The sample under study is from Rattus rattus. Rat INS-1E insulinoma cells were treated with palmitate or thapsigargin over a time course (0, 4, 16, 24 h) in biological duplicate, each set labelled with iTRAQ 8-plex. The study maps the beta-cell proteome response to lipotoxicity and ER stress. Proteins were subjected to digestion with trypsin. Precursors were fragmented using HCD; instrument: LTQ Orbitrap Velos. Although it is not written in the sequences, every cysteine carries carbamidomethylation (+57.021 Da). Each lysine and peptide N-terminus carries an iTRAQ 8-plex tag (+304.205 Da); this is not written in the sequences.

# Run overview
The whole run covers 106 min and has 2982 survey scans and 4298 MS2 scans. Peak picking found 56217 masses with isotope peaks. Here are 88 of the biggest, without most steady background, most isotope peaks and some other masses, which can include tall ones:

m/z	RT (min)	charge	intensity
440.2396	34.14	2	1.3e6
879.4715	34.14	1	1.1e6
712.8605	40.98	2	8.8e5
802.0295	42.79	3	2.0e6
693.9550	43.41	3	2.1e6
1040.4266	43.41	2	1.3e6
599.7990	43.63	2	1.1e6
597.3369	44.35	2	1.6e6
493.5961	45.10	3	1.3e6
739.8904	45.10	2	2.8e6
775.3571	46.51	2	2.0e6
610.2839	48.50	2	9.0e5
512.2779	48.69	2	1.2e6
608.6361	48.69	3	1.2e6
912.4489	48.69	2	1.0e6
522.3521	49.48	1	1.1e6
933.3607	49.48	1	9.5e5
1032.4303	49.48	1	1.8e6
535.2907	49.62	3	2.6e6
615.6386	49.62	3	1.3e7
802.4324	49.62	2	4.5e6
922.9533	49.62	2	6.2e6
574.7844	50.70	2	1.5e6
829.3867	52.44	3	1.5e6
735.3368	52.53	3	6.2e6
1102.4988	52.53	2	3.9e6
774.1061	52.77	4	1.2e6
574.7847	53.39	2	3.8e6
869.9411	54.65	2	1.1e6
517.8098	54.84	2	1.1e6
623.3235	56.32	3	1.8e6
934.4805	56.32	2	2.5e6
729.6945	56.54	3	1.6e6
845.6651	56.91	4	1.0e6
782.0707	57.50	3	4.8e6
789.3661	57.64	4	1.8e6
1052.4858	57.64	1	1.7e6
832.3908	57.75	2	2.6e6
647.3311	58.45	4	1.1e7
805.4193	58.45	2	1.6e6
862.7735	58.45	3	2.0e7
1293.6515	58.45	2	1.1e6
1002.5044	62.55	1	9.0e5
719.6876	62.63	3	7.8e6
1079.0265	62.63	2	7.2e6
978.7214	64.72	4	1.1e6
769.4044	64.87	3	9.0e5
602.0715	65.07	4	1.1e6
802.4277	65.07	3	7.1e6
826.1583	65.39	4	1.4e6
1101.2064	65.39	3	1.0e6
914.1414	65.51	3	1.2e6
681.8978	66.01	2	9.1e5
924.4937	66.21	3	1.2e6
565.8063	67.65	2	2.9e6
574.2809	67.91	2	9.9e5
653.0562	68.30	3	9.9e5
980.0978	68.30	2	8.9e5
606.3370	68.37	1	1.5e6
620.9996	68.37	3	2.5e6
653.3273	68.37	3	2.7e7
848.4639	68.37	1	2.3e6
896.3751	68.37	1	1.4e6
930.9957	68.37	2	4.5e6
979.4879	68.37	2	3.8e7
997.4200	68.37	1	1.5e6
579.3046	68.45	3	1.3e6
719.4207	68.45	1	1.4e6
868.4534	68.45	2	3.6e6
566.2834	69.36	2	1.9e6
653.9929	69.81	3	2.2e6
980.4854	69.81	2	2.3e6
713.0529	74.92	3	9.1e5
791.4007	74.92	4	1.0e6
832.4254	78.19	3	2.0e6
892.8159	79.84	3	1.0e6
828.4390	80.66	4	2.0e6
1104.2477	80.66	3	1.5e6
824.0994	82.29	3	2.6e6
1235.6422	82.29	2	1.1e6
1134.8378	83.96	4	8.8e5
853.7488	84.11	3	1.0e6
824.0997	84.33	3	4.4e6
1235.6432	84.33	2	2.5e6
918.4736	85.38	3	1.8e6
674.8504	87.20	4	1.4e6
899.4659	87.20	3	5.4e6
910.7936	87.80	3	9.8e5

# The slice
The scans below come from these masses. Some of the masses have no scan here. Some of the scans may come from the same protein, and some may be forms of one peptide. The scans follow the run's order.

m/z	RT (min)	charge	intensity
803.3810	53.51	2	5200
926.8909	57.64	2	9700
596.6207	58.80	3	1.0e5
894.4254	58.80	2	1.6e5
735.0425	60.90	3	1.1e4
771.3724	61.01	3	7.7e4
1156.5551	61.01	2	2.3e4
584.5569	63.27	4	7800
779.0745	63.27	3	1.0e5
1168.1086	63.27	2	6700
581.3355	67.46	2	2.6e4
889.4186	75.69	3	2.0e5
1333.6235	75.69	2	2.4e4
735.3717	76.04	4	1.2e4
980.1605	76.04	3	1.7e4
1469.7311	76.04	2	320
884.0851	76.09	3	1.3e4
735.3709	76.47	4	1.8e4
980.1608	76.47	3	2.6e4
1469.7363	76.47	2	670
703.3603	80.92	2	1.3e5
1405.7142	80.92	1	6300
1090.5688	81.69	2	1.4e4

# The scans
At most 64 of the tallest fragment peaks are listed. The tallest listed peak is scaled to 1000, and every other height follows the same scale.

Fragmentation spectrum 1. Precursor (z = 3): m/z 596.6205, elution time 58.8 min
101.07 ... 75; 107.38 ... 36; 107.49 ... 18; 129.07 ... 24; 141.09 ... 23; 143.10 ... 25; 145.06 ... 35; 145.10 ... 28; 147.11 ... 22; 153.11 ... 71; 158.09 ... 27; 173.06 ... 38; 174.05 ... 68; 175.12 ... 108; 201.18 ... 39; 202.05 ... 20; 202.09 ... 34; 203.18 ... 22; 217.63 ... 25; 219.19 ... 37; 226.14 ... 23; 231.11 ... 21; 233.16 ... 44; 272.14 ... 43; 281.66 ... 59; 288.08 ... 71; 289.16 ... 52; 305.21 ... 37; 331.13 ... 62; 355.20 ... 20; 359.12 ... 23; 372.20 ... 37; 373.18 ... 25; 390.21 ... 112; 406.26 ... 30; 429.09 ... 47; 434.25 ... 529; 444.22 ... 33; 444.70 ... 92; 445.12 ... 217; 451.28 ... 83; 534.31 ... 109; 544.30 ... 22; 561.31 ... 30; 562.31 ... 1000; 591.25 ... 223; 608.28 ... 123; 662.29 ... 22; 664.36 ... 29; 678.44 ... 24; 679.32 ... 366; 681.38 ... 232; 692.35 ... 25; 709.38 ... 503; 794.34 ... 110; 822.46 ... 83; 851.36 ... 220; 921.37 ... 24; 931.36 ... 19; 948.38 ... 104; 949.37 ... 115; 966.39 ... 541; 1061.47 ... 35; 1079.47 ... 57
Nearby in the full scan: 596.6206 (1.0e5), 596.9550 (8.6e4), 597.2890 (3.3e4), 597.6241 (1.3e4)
Leading candidate: EQFLDGDAW(+31.99)TNR [high, 90%]
Source protein: Calreticulin (Calr, P18418, Rattus norvegicus)
Peaks accounted for:
b2	562.31
y8	966.39
b1	434.25
b3	709.38
y5	679.32
a3	681.38
y4-NH3	591.25
y7	851.36
y4	608.28
y8-NH3	949.37
y3	390.21
y6	794.34
a2	534.31
y1	175.12
y8-H2O	948.38
b4	822.46
Imm-Q	101.07
int(DGD)	288.08
y9	1079.47
y2	289.16
y2-NH3	272.14
int(DG)	173.06
y3-H2O	372.20
tag ion	305.21
int(DG-CO)	145.06
y9-H2O	1061.47
a1	406.26
y1-NH3	158.09
b3-NH3	692.35
y3-NH3	373.18
int(DGDA)	359.12
b2-H2O	544.30
y5-NH3	662.29

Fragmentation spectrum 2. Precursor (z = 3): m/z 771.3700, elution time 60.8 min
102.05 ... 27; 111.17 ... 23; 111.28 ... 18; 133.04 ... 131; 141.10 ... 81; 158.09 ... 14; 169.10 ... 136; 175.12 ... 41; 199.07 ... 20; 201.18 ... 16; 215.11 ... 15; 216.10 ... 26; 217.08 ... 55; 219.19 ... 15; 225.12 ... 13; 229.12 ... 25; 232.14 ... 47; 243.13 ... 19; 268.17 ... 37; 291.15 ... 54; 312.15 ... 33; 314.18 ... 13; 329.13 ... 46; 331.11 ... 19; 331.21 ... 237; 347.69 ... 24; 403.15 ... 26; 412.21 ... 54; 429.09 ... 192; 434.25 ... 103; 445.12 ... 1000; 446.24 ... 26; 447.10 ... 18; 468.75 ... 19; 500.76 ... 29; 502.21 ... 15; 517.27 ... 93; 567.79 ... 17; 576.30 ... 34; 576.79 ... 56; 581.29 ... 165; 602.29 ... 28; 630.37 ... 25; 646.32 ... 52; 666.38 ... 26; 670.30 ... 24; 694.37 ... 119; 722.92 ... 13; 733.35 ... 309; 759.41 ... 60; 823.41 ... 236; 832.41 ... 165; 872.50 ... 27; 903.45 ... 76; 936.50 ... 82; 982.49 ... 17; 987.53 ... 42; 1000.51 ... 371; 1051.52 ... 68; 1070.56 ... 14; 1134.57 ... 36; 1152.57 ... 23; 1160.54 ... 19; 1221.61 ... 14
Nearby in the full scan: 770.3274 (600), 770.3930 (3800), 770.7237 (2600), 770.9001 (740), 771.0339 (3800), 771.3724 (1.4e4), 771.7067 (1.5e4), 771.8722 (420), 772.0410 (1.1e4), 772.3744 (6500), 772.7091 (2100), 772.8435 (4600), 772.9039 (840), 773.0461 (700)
Leading candidate: EM(+15.99)IELDTCPAVSEADVGR [very high, 99%]
Source protein: Protein SON (Son, F1MAQ7, Rattus norvegicus)
Peaks accounted for:
y10	1000.51
y7	733.35
y3	331.21
b4	823.41
y8	832.41
b2	581.29
int(PA)	169.10
Imm-C(cam)	133.04
b3	694.37
b1	434.25
y5	517.27
b5	936.50
int(PA-CO)	141.10
y9	903.45
b6	1051.52
b4-CH4SO	759.41
int(DT)	217.08
y6	646.32
y2	232.14
int(CPA)	329.13
b6-CH4SO	987.53
y1	175.12
int(PAV)	268.17
b7-H2O	1134.57
y10^2	500.76
b5-CH4SO	872.50
Imm-E	102.05
a3	666.38
int(SEAD)	403.15
y4	446.24
int(LD)	229.12
b3-CH4SO	630.37
b7	1152.57
int(DT-H2O)	199.07
int(IE)	243.13
y11	1160.54
y10-H2O	982.49
y2-NH3	215.11
y1-NH3	158.09
int(IE-H2O)	225.12
y3-NH3	314.18

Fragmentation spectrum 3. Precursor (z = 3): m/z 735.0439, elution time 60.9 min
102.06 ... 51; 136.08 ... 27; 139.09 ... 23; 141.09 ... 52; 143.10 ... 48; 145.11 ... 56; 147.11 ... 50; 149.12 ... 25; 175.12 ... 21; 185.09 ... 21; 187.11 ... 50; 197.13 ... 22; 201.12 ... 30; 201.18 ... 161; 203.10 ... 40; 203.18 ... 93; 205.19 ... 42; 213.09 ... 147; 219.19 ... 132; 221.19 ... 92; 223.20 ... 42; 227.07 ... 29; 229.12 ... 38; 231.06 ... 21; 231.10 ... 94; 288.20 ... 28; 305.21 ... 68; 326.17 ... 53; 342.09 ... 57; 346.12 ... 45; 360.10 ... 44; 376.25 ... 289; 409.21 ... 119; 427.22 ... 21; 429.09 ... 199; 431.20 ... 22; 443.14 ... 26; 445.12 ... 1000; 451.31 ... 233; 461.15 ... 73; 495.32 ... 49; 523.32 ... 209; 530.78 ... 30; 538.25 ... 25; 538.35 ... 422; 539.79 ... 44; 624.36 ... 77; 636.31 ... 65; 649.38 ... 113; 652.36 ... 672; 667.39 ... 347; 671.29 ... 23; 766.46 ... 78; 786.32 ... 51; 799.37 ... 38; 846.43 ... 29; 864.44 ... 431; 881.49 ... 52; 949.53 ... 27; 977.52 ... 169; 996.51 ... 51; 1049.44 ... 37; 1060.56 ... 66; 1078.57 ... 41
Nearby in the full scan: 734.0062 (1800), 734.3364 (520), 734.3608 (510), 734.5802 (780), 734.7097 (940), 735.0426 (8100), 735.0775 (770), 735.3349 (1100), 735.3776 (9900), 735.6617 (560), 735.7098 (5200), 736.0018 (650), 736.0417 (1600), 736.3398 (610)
Leading candidate: AFEPDLTEDDVESK [very high, 99%]
Source protein: GATA zinc finger domain containing 2A (Gatad2a, A0ABK0LDI1, Rattus norvegicus)
Peaks accounted for:
b3	652.36
b5	864.44
y2	538.35
y3	667.39
b1	376.25
y1	451.31
b2	523.32
b6	977.52
int(PD)	213.09
y3-H2O	649.38
int(TE)	231.10
y4	766.46
a3	624.36
int(TEDD)	461.15
tag ion	305.21
b7-H2O	1060.56
int(EDD-H2O)	342.09
int(PDL)	326.17
y5	881.49
Imm-E	102.06
y6	996.51
a2	495.32
int(TED)	346.12
int(EDD)	360.10
b7	1078.57
int(TE-CO)	203.10
int(DL)	229.12
int(DL-CO)	201.12
b5-H2O	846.43
a6	949.53
int(PDLTED)	671.29
int(DD)	231.06
int(PDLT)	427.22
int(PD-CO)	185.09

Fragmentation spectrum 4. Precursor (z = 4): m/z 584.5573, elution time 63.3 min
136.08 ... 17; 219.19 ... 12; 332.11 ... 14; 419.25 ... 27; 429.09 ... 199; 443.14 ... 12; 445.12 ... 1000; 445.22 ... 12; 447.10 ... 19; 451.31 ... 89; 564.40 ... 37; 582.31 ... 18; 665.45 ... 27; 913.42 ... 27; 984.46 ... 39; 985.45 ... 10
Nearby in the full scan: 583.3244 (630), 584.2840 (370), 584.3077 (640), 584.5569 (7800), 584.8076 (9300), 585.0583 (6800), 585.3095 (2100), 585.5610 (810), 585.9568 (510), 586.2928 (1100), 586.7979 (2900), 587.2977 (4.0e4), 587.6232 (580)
Leading candidate: NYTDDAIETDDLTIK [very high, 99%]
Source protein: Proteasome subunit alpha type (rCG_38543, A6KMC6, Rattus norvegicus)
Peaks accounted for:
y1	451.31
b6	984.46
y2	564.40
b1	419.25
y3	665.45
b5	913.42
b2	582.31
Imm-Y	136.08
b6 isotope	985.45

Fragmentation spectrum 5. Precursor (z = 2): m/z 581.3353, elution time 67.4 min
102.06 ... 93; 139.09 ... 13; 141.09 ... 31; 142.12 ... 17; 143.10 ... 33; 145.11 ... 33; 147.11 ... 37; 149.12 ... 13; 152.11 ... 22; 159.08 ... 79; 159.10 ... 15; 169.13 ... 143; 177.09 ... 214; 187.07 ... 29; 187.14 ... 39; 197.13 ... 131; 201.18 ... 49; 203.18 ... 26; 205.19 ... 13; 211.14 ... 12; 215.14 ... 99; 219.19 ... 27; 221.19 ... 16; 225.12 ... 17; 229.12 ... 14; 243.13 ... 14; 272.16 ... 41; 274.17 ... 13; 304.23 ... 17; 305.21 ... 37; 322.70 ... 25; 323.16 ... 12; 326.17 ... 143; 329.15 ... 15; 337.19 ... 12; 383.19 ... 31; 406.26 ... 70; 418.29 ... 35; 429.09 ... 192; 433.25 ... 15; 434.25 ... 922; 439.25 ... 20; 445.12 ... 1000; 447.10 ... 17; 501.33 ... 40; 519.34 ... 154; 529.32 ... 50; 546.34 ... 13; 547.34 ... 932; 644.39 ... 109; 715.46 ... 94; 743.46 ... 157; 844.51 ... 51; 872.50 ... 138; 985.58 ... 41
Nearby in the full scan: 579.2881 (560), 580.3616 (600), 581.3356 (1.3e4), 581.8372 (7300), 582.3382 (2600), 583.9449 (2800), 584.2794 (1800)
Leading candidate: ELPVELTG [high, 90%]
Source protein: Nischarin (Nisch, Q4G017, Rattus norvegicus)
Peaks accounted for:
b2	547.34
b1	434.25
y2	177.09
b4	743.46
a2	519.34
int(PVE)	326.17
int(PV-CO)	169.13
b5	872.50
int(PV)	197.13
b3	644.39
int(LT)	215.14
a4	715.46
Imm-E	102.06
y2-H2O	159.08
a1	406.26
a5	844.51
b2-H2O	529.32
y3-H2O	272.16
b6	985.58
int(LT-CO)	187.14
tag ion	305.21
int(LPVE)	439.25
int(EL-H2O)	225.12
int(VE)	229.12
int(EL)	243.13
int(LP)	211.14

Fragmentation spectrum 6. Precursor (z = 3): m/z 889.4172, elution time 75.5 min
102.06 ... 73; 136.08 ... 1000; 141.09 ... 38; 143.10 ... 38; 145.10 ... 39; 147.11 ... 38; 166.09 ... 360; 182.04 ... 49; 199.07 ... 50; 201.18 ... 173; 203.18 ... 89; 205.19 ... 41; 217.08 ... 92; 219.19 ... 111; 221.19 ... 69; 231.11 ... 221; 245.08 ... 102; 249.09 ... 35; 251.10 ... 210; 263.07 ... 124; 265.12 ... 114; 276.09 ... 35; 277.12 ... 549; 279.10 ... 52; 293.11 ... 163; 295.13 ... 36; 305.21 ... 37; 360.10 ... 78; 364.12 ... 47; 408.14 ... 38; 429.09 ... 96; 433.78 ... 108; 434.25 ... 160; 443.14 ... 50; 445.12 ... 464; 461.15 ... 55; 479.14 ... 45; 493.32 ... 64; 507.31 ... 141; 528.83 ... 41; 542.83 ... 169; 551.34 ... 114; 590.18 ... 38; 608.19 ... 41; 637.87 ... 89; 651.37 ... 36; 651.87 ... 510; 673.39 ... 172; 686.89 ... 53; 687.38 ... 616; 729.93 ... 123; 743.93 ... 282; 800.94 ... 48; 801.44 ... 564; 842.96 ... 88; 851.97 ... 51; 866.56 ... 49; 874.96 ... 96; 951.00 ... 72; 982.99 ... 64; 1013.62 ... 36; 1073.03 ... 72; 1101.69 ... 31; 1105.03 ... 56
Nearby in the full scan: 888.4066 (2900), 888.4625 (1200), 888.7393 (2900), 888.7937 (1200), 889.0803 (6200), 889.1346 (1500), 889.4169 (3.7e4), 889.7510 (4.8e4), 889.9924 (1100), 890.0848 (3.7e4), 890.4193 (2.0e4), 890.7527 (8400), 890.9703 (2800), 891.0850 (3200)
Leading candidate: EKFAW(+31.99)AIDM(+15.99)TDEDYEF [high, 90%]
Source protein: DNA topoisomerase 1 (Top1, Q9WUL0, Rattus norvegicus)
Peaks accounted for:
Imm-Y	136.08
b6^2	687.38
b8^2	801.44
y2-H2O	277.12
b5^2	651.87
y1	166.09
b7^2	743.93
int(DY-CO)	251.10
b4^2	542.83
int(YE)	293.11
b1	434.25
b3^2	507.31
int(DM(+15.99))	263.07
int(YE-CO)	265.12
b2^2	433.78
int(DE)	245.08
b9^2	874.96
int(TD)	217.08
int(DED)	360.10
Imm-E	102.06
b11^2	982.99
b13^2	1105.03
int(TDED)	461.15
int(DY)	279.10
int(TD-H2O)	199.07
b2	866.56
int(DM(+15.99)T)	364.12
int(DM(+15.99)TD)	479.14
int(EDY)	408.14
tag ion	305.21
y2	295.13
b3	1013.62
int(M(+15.99)T)	249.09

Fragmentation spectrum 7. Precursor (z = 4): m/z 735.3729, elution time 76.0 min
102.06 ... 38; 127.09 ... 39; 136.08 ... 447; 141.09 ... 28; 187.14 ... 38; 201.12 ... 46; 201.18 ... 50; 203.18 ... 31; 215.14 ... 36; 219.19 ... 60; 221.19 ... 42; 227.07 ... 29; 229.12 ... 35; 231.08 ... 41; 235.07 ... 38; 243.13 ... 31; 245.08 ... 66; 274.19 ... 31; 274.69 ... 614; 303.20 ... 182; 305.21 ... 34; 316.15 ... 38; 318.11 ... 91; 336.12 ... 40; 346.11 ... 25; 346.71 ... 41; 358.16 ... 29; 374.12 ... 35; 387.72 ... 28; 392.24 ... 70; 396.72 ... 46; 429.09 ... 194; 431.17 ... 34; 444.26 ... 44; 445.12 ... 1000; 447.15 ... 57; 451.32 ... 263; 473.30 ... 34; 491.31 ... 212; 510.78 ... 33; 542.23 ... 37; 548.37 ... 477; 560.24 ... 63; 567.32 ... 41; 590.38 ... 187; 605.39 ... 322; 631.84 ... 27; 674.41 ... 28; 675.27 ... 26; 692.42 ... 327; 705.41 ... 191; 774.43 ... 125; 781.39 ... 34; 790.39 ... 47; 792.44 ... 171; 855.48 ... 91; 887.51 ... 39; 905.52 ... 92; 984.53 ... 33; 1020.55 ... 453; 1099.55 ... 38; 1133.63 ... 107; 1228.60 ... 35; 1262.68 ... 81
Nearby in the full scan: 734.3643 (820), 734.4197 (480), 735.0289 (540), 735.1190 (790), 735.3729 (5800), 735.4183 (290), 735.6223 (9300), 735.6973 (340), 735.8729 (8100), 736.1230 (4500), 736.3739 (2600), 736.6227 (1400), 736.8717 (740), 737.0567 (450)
Leading candidate: SVVDSLDIESM(+15.99)TIEDEYSGPK [very high, 99%]
Source protein: Serine/threonine-protein phosphatase 5 (Ppp5c, P53042, Rattus norvegicus)
Peaks accounted for:
y2^2	274.69
y2	548.37
b7	1020.55
Imm-Y	136.08
y4	692.42
y3	605.39
y1	451.32
b2	491.31
b4	705.41
b3	590.38
y3^2	303.20
b5	792.44
b5-H2O	774.43
b8	1133.63
b6	905.52
int(SM(+15.99)T-H2O)	318.11
y5	855.48
b9	1262.68
b1	392.24
int(ED)	245.08
int(SL)	201.12
y4^2	346.71
int(SM(+15.99)T)	336.12
b6-H2O	887.51
int(DSL)	316.15
Imm-E	102.06
int(SM(+15.99))	235.07
y7	1099.55
int(TI-CO)	187.14
int(TI)	215.14
int(LD)	229.12
y8	1228.60
int(EDE)	374.12
tag ion	305.21
b2-H2O	473.30
int(DSLD)	431.17
y6	984.53
int(IE)	243.13
int(ED-H2O)	227.07
int(DIE)	358.16
y4-H2O	674.41

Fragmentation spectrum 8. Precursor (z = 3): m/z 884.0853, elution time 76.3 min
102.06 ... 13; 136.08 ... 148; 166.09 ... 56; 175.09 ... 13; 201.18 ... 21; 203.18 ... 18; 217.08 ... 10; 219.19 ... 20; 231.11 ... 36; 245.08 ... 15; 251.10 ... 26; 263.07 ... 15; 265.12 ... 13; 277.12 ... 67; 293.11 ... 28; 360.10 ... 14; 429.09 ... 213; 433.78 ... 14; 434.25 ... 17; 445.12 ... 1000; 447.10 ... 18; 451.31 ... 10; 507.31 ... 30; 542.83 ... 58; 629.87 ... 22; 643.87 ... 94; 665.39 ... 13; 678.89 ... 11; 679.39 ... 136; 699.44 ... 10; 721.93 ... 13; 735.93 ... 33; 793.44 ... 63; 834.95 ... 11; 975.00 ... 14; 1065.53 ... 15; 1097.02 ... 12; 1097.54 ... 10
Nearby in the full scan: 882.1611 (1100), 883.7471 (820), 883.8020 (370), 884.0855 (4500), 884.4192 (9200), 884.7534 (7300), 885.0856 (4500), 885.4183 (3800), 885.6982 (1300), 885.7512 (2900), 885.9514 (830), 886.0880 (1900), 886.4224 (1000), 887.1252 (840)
Against scan 6, the neutral mass is about 16.00 Da lighter. The peaks in common include that scan's b1, b2^2, b3^2, b4^2 and y1. Moved by the same mass, divided by the ion's charge: scan 6's b5^2 to 643.87, b6^2 to 679.39, b7^2 to 735.93, b8^2 to 793.44, b11^2 to 975.00.
Leading candidate: EKFAW(+15.99)AIDM(+15.99)TDEDYEF [high, 90%]
Source protein: DNA topoisomerase 1 (Top1, Q9WUL0, Rattus norvegicus)
Peaks accounted for:
Imm-Y	136.08
b6^2	679.39
b5^2	643.87
y2-H2O	277.12
b8^2	793.44
b4^2	542.83
y1	166.09
b7^2	735.93
b3^2	507.31
b1	434.25
b2^2	433.78
b11^2	975.00
int(DED)	360.10
Imm-E	102.06
b13^2	1097.02
b13^2 isotope	1097.54

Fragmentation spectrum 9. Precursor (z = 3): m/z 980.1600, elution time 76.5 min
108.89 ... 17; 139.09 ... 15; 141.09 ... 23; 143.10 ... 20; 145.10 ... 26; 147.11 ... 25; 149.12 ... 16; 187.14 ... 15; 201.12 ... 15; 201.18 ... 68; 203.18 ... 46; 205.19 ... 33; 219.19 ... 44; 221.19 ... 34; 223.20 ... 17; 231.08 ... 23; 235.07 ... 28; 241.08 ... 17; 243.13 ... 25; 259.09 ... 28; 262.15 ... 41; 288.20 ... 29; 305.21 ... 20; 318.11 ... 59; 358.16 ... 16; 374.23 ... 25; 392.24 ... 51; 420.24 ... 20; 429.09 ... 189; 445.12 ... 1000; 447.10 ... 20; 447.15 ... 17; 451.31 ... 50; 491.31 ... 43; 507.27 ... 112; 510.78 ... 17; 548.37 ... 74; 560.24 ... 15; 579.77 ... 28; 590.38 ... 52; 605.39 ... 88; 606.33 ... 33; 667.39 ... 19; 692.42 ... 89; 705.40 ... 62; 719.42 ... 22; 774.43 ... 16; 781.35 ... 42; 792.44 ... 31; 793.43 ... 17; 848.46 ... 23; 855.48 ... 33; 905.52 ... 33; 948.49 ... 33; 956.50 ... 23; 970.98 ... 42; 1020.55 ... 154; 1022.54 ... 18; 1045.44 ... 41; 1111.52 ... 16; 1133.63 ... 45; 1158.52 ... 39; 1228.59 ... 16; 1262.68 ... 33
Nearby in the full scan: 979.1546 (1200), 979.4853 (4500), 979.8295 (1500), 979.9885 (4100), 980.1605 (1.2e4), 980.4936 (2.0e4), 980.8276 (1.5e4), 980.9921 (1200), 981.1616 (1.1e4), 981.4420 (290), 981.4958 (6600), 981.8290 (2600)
Same neutral mass as scan 7, at another charge. The peaks in common include scan 7's b8, b9, y1, y2, y3, y4, y5 and y8.
Leading candidate: SVVDSLDIESM(+15.99)TIEDEYSGPK [very high, 99%]
Source protein: Serine/threonine-protein phosphatase 5 (Ppp5c, P53042, Rattus norvegicus)
Peaks accounted for:
b7	1020.55
y4	692.42
y3	605.39
y2	548.37
b4	705.40
b3	590.38
b1	392.24
y1	451.31
b8	1133.63
b2	491.31
b9	1262.68
b6	905.52
y5	855.48
b5	792.44
tag ion	305.21
b5 isotope	793.43
b5-H2O	774.43
y8	1228.59
int(DIE)	358.16

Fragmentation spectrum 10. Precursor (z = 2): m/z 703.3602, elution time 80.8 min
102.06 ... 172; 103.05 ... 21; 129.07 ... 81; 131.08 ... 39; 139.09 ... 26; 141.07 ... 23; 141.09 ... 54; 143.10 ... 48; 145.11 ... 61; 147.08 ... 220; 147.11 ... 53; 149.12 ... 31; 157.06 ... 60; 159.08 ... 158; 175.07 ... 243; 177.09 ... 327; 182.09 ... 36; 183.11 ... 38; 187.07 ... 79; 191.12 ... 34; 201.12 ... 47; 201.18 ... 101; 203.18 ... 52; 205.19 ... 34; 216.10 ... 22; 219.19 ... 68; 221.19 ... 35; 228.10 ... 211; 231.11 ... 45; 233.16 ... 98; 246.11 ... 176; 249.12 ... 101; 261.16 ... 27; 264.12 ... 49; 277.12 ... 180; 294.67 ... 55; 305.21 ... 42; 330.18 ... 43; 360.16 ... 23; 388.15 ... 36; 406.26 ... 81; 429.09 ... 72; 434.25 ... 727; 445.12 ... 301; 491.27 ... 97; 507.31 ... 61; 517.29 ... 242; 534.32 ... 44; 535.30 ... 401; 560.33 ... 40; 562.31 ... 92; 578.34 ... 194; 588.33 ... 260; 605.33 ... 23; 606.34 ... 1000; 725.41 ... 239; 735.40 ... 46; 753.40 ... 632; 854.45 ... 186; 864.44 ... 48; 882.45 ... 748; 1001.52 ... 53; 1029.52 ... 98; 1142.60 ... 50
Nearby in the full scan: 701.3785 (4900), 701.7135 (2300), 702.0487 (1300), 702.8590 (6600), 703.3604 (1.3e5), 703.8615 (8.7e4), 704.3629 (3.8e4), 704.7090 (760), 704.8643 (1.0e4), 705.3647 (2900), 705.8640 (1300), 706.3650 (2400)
Leading candidate: ETAFEFLSSA [very high, 99%]
Source protein: Malate dehydrogenase, cytoplasmic (Mdh1, O88989, Rattus norvegicus)
Peaks accounted for:
b3	606.34
b5	882.45
b1	434.25
b4	753.40
b2	535.30
y2	177.09
b3-H2O	588.33
int(SS)	175.07
b2-H2O	517.29
a4	725.41
int(SS-CO)	147.08
a3	578.34
a5	854.45
int(FE)	277.12
y3-H2O	246.11
Imm-E	102.06
y2-H2O	159.08
int(FE-CO)	249.12
b6	1029.52
int(FL-CO)	233.16
a1	406.26
a2	507.31
int(SS-H2O)	157.06
a6	1001.52
b7	1142.60
y3	264.12
b5-H2O	864.44
int(LS)	201.12
b4-H2O	735.40
tag ion	305.21
int(LS-H2O)	183.11
int(FL)	261.16

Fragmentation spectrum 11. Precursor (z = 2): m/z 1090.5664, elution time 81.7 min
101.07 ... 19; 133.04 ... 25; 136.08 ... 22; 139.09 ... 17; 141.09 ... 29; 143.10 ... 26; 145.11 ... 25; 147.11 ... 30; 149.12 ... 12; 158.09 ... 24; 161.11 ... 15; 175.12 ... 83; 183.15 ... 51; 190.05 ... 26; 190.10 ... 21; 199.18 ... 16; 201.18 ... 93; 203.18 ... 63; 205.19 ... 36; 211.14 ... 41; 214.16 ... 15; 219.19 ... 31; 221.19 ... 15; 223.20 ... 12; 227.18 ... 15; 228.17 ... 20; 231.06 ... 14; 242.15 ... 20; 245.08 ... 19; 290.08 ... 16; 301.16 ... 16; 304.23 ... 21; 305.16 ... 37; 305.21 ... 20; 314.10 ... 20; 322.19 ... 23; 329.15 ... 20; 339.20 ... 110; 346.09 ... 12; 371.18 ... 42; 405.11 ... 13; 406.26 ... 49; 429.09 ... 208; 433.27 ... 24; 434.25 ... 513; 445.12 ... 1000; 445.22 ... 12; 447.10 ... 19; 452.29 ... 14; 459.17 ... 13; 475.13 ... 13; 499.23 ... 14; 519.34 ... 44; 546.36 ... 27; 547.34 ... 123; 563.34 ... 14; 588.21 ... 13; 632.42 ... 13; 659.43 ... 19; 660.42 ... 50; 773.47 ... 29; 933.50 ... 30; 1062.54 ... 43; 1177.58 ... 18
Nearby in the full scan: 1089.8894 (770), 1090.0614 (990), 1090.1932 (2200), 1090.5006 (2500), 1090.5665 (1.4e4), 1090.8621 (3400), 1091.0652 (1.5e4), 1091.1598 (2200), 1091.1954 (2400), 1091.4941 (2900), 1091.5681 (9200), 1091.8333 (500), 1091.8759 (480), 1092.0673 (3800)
Leading candidate: EIILDDDECPLQIFR [very high, 99%]
Source protein: Afadin (Afdn, O35889, Rattus norvegicus)
Peaks accounted for:
b1	434.25
b2	547.34
int(PLQ)	339.20
y1	175.12
b3	660.42
a1	406.26
a2	519.34
y8	1062.54
int(CPL)	371.18
y2-NH3	305.16
y7	933.50
y6	773.47
Imm-C(cam)	133.04
y1-NH3	158.09
y2	322.19
tag ion	305.21
Imm-Q	101.07
y9	1177.58
int(CPLQ)	499.23
int(PLQI)	452.29
y4	563.34
int(LDDD)	459.17
a3	632.42
int(DEC)	405.11
int(DDDE)	475.13
int(DDD)	346.09

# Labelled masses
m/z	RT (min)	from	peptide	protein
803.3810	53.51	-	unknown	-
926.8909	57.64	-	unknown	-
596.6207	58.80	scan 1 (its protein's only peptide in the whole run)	EQFLDGDAW(+31.99)TNR	Calr (rests on one peptide)
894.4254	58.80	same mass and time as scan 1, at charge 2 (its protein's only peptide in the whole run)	EQFLDGDAW(+31.99)TNR	Calr (rests on one peptide)
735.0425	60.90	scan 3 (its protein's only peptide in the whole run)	AFEPDLTEDDVESK	Gatad2a (rests on one peptide)
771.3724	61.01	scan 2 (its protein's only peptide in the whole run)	EM(+15.99)IELDTCPAVSEADVGR	Son (rests on one peptide)
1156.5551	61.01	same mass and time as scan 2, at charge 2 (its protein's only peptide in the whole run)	EM(+15.99)IELDTCPAVSEADVGR	Son (rests on one peptide)
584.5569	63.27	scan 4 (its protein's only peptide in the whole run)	NYTDDAIETDDLTIK	Proteasome subunit alpha type (A6KMC6) (rests on one peptide)
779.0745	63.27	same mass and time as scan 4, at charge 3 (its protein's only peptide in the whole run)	NYTDDAIETDDLTIK	Proteasome subunit alpha type (A6KMC6) (rests on one peptide)
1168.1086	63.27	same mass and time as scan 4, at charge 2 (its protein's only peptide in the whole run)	NYTDDAIETDDLTIK	Proteasome subunit alpha type (A6KMC6) (rests on one peptide)
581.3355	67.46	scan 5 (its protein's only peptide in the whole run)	ELPVELTG	Nisch (rests on one peptide)
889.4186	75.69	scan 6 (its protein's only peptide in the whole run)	EKFAW(+31.99)AIDM(+15.99)TDEDYEF	Top1 (rests on one peptide)
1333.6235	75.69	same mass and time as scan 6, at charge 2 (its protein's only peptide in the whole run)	EKFAW(+31.99)AIDM(+15.99)TDEDYEF	Top1 (rests on one peptide)
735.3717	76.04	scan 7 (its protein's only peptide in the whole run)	SVVDSLDIESM(+15.99)TIEDEYSGPK	Ppp5c (rests on one peptide)
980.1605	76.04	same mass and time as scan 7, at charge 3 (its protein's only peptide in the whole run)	SVVDSLDIESM(+15.99)TIEDEYSGPK	Ppp5c (rests on one peptide)
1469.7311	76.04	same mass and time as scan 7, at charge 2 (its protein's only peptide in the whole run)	SVVDSLDIESM(+15.99)TIEDEYSGPK	Ppp5c (rests on one peptide)
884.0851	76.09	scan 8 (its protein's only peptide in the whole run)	EKFAW(+15.99)AIDM(+15.99)TDEDYEF	Top1 (rests on one peptide)
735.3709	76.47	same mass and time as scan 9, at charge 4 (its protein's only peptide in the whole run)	SVVDSLDIESM(+15.99)TIEDEYSGPK	Ppp5c (rests on one peptide)
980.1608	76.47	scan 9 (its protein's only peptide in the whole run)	SVVDSLDIESM(+15.99)TIEDEYSGPK	Ppp5c (rests on one peptide)
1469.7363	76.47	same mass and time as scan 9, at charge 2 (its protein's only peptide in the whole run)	SVVDSLDIESM(+15.99)TIEDEYSGPK	Ppp5c (rests on one peptide)
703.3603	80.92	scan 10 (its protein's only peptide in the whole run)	ETAFEFLSSA	Mdh1 (rests on one peptide)
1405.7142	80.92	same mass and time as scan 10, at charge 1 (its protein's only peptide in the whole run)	ETAFEFLSSA	Mdh1 (rests on one peptide)
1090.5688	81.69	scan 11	EIILDDDECPLQIFR	Afdn